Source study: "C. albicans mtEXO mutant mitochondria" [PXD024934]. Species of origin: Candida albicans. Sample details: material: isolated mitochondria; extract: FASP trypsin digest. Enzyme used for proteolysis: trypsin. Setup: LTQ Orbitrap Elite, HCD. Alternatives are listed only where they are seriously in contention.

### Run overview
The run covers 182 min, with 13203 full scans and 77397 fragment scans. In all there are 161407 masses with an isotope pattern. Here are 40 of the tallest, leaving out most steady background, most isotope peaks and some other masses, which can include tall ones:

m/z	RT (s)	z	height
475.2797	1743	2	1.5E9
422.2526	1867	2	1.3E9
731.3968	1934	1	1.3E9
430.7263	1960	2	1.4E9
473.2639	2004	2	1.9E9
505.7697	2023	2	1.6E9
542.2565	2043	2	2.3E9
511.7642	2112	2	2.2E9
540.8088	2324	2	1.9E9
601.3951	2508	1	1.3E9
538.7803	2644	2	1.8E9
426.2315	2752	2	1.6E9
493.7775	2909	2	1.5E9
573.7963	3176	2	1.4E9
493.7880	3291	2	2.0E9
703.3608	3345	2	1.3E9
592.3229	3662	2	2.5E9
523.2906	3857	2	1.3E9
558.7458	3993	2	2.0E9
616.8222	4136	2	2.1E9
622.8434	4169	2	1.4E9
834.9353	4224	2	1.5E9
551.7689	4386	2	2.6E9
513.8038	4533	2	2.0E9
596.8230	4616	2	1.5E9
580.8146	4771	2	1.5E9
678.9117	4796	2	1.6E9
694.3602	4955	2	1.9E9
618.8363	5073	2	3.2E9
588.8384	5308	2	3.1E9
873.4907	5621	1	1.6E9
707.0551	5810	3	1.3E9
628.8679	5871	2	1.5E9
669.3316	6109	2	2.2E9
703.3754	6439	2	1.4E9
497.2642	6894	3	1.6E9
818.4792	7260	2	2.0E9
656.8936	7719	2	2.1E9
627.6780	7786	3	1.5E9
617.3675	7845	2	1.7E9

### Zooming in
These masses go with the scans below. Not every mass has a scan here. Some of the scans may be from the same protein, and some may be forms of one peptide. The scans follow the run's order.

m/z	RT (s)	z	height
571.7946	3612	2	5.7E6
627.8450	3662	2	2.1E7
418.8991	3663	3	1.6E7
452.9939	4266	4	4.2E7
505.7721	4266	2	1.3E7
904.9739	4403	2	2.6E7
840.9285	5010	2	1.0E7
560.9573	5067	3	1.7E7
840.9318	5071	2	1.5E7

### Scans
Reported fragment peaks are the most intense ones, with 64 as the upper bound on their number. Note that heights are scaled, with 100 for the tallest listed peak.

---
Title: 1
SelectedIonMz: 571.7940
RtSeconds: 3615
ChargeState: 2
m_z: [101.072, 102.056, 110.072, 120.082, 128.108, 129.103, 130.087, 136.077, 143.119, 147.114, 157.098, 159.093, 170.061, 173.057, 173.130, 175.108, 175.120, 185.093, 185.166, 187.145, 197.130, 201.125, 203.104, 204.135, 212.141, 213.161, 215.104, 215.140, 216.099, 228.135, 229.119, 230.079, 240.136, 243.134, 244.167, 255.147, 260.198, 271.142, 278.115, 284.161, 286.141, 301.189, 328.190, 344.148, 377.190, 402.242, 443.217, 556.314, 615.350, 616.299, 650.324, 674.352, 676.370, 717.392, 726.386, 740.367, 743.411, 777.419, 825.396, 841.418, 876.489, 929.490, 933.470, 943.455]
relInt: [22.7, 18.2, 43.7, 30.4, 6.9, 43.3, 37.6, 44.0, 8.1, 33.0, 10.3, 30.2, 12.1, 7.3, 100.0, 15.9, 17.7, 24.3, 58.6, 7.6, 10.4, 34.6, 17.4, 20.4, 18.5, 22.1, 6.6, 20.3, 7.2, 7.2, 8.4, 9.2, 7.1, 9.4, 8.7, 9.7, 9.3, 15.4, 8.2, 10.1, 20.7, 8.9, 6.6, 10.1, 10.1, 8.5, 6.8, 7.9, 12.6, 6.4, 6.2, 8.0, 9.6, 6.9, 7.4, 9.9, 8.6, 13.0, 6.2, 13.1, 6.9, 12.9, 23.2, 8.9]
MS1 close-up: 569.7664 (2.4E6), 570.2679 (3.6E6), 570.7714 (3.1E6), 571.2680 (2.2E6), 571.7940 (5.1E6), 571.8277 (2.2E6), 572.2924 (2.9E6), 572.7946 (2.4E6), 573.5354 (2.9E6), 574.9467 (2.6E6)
Interpreted peaks: 102.056 = immonium E; 120.082 = immonium F; 129.103 = y1-H2O; 130.087 = y1-NH3; 147.114 = y1; 175.108 = a2; 185.093 = b2-H2O; 203.104 = b2; 284.161 = b3-H2O; 676.370 = y6-CH4SO; 740.367 = y6; 777.419 = y7-CH4SO; 841.418 = y7; 876.489 = y8-CH4SO
Proposed peptides:
1. TTVTGIEM(+15.99)FK (good, 90%)

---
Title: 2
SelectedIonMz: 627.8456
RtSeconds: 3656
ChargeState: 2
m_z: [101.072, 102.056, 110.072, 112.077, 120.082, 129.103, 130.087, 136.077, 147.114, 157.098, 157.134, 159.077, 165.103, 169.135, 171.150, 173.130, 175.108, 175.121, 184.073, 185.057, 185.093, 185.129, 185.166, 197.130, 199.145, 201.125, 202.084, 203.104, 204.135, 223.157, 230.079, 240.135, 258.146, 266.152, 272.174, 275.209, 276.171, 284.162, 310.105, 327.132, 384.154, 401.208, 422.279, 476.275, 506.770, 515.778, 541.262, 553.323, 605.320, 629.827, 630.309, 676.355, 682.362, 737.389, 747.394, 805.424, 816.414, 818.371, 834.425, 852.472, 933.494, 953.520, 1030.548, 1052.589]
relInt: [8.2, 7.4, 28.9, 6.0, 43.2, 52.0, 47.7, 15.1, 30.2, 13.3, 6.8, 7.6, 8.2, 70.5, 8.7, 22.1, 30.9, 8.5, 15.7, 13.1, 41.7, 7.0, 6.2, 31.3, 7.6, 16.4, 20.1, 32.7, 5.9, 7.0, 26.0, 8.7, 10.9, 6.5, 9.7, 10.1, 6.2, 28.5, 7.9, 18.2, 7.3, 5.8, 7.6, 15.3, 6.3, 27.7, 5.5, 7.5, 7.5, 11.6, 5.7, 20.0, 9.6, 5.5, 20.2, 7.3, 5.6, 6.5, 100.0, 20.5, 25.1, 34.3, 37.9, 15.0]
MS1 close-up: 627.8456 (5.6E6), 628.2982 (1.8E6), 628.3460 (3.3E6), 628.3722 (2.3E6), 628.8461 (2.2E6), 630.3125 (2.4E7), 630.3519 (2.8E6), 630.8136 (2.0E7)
Against scan 1, the neutral mass is about 112.10 Da heavier. Recurring here: that scan's b2 and y1. Shifted by that mass: scan 1's y6 to 852.472 (y7 here), y7 to 953.520 (y8 here).
Interpreted peaks: 102.056 = immonium E; 120.082 = immonium F; 129.103 = y1-H2O; 130.087 = y1-NH3; 147.114 = y1; 175.108 = a2; 185.093 = b2-H2O; 203.104 = b2; 240.135 = VTG-H2O internal; 258.146 = VTG internal; 275.209 = y2; 284.162 = b3-H2O; 401.208 = TGIE internal; 422.279 = y3; 553.323 = y4; 682.362 = y5; 852.472 = y7; 953.520 = y8; 1052.589 = y9
Proposed peptides:
1. TTVTGIEMFKK (firm, 99%)

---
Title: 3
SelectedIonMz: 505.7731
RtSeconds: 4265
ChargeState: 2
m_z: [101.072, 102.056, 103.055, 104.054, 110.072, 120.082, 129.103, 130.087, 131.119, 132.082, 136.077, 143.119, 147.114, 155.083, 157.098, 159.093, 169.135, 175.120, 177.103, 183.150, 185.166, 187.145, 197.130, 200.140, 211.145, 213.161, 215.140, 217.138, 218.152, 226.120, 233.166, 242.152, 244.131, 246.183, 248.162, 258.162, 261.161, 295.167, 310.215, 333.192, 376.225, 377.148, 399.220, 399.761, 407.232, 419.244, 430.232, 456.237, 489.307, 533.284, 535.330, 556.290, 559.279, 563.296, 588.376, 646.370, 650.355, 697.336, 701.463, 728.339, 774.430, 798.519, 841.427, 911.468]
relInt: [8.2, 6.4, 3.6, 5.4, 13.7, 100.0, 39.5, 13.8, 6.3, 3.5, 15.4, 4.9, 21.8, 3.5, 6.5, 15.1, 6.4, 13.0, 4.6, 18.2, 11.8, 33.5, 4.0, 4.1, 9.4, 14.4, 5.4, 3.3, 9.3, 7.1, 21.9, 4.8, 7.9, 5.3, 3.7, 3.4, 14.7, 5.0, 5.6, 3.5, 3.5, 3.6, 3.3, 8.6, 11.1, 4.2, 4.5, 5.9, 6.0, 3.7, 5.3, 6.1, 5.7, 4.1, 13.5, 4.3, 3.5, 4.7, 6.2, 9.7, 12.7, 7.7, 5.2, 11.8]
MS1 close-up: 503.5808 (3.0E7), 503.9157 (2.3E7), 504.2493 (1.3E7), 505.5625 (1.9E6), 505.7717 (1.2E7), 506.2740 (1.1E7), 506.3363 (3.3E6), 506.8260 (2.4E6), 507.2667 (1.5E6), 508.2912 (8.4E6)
Interpreted peaks: 120.082 = immonium F; 129.103 = a2; 130.087 = y1-NH3; 136.077 = immonium Y; 147.114 = y1; 157.098 = b2; 377.148 = GGFD internal; 399.220 = y6(2+); 407.232 = y3; 456.237 = y8(2+); 535.330 = y4; 650.355 = y5; 911.468 = y8
Proposed peptides:
1. VGGFDKPYK (firm, 99%)

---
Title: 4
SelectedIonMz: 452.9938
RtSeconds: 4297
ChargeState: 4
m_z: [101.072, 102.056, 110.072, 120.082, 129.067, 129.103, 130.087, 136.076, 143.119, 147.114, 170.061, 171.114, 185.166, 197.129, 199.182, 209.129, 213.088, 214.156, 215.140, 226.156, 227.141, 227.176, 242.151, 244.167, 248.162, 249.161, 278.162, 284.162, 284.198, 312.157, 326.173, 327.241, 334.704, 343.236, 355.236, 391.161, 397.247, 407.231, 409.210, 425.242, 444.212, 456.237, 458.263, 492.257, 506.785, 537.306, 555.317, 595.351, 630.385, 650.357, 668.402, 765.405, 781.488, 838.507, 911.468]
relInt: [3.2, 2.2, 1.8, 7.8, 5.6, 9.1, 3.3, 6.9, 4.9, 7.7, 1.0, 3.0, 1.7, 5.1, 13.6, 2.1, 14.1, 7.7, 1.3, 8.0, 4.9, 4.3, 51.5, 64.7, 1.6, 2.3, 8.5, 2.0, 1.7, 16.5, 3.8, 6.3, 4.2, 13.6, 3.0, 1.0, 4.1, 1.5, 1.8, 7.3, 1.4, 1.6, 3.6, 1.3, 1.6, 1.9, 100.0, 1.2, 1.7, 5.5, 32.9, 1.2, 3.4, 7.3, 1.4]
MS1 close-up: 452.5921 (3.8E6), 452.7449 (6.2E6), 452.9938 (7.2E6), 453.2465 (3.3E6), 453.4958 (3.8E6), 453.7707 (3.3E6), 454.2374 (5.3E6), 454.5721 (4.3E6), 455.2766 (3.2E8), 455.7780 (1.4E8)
Relative to scan 3, the neutral mass is about 798.41 Da heavier. The two peak together, so the shorter may have broken off the longer in the ion source. Shared peaks include that scan's y1, y3, y5, y8 and y8(2+).
Interpreted peaks: 102.056 = immonium E; 120.082 = immonium F; 129.103 = y1-H2O; 130.087 = y1-NH3; 136.076 = immonium Y; 147.114 = y1; 407.231 = y3; 444.212 = b4; 456.237 = y8(2+); 650.357 = y5; 911.468 = y8
Proposed peptides:
1. KGEEIEIVGGFDKPYK (fair, 70%)
2. KGEEIEIVGGFDKYPK (speculative, 20%)

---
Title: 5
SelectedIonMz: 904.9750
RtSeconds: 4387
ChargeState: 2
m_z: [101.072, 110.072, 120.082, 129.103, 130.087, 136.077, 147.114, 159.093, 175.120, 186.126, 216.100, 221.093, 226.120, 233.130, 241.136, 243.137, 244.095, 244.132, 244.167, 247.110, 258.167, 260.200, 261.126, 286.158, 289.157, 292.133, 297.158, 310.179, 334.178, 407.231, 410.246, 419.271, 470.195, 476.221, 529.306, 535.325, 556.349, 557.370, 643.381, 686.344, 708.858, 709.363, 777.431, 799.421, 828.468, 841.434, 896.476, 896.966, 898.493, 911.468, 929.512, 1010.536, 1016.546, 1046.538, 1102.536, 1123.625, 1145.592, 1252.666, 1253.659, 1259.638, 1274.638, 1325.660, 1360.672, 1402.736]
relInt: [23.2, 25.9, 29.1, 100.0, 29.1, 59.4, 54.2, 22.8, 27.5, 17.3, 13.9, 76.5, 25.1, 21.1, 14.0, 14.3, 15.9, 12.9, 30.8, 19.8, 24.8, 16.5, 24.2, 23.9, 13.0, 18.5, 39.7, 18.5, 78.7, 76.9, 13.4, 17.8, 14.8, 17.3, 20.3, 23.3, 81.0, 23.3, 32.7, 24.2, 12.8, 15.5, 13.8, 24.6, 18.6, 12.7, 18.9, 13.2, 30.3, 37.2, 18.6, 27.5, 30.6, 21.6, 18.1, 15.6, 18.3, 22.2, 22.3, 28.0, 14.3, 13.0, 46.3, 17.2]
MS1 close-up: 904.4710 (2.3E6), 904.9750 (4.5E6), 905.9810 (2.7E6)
Against scan 3, the neutral mass is about 798.40 Da heavier. The peaks in common include scan 3's y1, y3, y4 and y8.
Interpreted peaks: 120.082 = immonium F; 129.103 = y1-H2O; 130.087 = y1-NH3; 136.077 = immonium Y; 147.114 = y1; 186.126 = b2; 297.158 = b3-H2O; 310.179 = y2; 407.231 = y3; 535.325 = y4; 686.344 = b6; 799.421 = b7; 896.476 = precursor-NH3(2+); 898.493 = b8; 911.468 = y8; 1010.536 = y9; 1123.625 = y10; 1252.666 = y11; 1253.659 = y11 iso1; 1274.638 = b12; 1402.736 = b13
Proposed peptides:
1. KGEEIEIVGGFDKPYK (good, 90%)
Apparently also in the isolation window: YGLITNESTNASPAQLK [z=2] - 221.093 = b2; 260.200 = y2; 334.178 = b3; 556.349 = y5; 643.381 = y6; 828.468 = y8; 929.512 = y9; 1016.546 = y10; 1145.592 = y11; 1259.638 = y12; 1360.672 = y13

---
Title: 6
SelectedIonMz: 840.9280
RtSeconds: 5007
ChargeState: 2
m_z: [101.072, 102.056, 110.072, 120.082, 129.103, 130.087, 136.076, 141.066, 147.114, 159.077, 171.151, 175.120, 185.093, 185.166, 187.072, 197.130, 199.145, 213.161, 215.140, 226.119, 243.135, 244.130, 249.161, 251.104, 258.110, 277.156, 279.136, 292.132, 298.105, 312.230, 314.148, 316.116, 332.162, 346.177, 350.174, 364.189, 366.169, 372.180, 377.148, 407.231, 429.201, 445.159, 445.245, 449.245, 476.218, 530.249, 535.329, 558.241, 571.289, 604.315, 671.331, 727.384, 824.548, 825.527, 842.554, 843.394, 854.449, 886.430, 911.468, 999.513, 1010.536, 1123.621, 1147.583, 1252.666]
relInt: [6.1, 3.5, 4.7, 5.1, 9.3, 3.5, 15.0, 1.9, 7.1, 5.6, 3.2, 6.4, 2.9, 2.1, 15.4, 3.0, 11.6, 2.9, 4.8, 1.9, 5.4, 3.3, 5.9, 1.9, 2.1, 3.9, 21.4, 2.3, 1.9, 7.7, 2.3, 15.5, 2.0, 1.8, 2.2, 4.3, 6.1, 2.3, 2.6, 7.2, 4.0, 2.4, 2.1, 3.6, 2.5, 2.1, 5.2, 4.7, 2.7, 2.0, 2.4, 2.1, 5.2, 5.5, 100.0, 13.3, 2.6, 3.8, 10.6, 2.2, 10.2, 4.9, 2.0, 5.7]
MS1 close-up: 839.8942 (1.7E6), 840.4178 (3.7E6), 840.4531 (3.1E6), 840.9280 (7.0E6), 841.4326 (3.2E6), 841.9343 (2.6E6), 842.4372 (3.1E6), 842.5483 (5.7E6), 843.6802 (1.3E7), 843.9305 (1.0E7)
Relative to scan 5, the neutral mass is about 128.09 Da lighter. Shared peaks include scan 5's y1, y3, y4, y8, y9, y10 and y11. Shifted by that mass: that scan's b6 to 558.241 (b5 here), b7 to 671.331 (b6 here).
Interpreted peaks: 102.056 = immonium E; 120.082 = immonium F; 129.103 = y1-H2O; 130.087 = y1-NH3; 136.076 = immonium Y; 147.114 = y1; 159.077 = a2; 187.072 = b2; 298.105 = b3-H2O; 316.116 = b3; 372.180 = EEI internal; 377.148 = GGFD internal; 407.231 = y3; 429.201 = b4; 530.249 = a5; 535.329 = y4; 558.241 = b5; 671.331 = b6; 854.449 = y7; 911.468 = y8; 1010.536 = y9; 1123.621 = y10; 1252.666 = y11
Proposed peptides:
1. GEEIEIVGGFDKPYK (good, 90%)

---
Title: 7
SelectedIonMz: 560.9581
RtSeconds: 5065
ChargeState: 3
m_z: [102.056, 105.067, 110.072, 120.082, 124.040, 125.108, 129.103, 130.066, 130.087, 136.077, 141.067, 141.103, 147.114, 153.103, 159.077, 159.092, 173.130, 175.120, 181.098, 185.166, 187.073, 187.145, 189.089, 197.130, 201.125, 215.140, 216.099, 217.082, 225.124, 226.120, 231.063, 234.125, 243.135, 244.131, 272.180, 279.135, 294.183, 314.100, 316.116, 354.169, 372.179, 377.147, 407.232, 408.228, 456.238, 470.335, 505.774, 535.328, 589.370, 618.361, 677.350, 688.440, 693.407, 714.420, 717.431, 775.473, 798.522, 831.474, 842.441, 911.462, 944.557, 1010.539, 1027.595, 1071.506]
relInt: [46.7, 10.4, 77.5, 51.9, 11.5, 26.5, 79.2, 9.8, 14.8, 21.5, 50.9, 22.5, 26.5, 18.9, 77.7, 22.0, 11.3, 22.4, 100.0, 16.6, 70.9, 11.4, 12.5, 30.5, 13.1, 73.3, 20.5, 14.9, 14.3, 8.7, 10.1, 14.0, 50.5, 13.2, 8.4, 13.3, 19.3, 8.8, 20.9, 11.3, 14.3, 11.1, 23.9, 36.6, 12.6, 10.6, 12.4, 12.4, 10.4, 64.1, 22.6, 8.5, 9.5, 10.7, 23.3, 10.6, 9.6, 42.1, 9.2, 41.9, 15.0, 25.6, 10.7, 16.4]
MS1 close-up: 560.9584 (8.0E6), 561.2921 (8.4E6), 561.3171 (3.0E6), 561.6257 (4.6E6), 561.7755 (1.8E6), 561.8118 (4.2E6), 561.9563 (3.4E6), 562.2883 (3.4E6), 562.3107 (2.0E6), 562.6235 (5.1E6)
Same neutral mass as scan 6, at another charge. The peaks in common include that scan's b2, b3, y1, y3, y4, y8 and y9.
Interpreted peaks: 102.056 = immonium E; 120.082 = immonium F; 129.103 = y1-H2O; 130.087 = y1-NH3; 136.077 = immonium Y; 147.114 = y1; 159.077 = a2; 187.073 = b2; 316.116 = b3; 354.169 = EEI-H2O internal; 372.179 = EEI internal; 377.147 = GGFD internal; 407.232 = y3; 456.238 = y8(2+); 505.774 = y9(2+); 535.328 = y4; 911.462 = y8; 1010.539 = y9
Proposed peptides:
1. GEEIEIVGGFDKPYK (firm, 99%)

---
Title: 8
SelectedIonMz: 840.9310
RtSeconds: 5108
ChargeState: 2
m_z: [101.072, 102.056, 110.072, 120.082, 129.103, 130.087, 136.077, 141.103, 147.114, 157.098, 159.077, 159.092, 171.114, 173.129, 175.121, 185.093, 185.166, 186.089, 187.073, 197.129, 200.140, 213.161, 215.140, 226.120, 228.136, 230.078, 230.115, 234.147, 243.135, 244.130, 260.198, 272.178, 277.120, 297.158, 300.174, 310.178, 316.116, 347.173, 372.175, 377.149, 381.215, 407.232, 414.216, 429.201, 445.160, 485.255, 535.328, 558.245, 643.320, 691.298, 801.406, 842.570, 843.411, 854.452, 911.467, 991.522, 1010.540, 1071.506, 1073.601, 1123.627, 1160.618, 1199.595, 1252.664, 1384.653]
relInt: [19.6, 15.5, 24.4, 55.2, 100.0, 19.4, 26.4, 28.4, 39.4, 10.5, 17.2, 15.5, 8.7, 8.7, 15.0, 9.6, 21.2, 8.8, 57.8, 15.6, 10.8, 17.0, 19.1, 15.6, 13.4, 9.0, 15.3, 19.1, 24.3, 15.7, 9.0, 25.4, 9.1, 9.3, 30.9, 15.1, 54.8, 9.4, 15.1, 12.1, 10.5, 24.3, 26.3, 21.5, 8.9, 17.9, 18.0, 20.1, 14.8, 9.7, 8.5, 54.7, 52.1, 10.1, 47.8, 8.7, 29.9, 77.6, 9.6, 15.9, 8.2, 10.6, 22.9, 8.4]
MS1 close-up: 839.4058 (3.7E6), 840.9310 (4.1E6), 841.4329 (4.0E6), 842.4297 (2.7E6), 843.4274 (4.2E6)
Same neutral mass as scan 7, in a different charge state. The peaks in common include that scan's b2, b3, y1, y3, y4, y8 and y9.
Interpreted peaks: 102.056 = immonium E; 120.082 = immonium F; 129.103 = y1-H2O; 130.087 = y1-NH3; 136.077 = immonium Y; 147.114 = y1; 159.077 = a2; 187.073 = b2; 310.178 = y2; 316.116 = b3; 377.149 = GGFD internal; 407.232 = y3; 429.201 = b4; 535.328 = y4; 558.245 = b5; 854.452 = y7; 911.467 = y8; 1010.540 = y9; 1123.627 = y10; 1252.664 = y11
Proposed peptides:
1. GEEIEIVGGFDKPYK (firm, 99%)

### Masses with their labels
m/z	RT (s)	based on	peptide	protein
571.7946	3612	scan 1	TTVTGIEM(+15.99)FK	TUF1
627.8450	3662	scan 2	TTVTGIEMFKK	TUF1
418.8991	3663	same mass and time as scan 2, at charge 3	TTVTGIEMFKK	TUF1
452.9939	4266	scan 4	KGEEIEIVGGFDKPYK (uncertain)	TUF1, if the peptide is right
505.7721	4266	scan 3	VGGFDKPYK	TUF1
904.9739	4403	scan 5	KGEEIEIVGGFDKPYK	TUF1
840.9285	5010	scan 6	GEEIEIVGGFDKPYK	TUF1
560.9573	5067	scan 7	GEEIEIVGGFDKPYK	TUF1
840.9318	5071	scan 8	GEEIEIVGGFDKPYK	TUF1

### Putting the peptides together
- Scans 1, 2, 3, 5, 6, 7 and 8: 5 peptides of Elongation factor Tu (TUF1, Q5ABC3). These scans cover residues 265-291 of its 426 residues. Scan 4 may belong here too.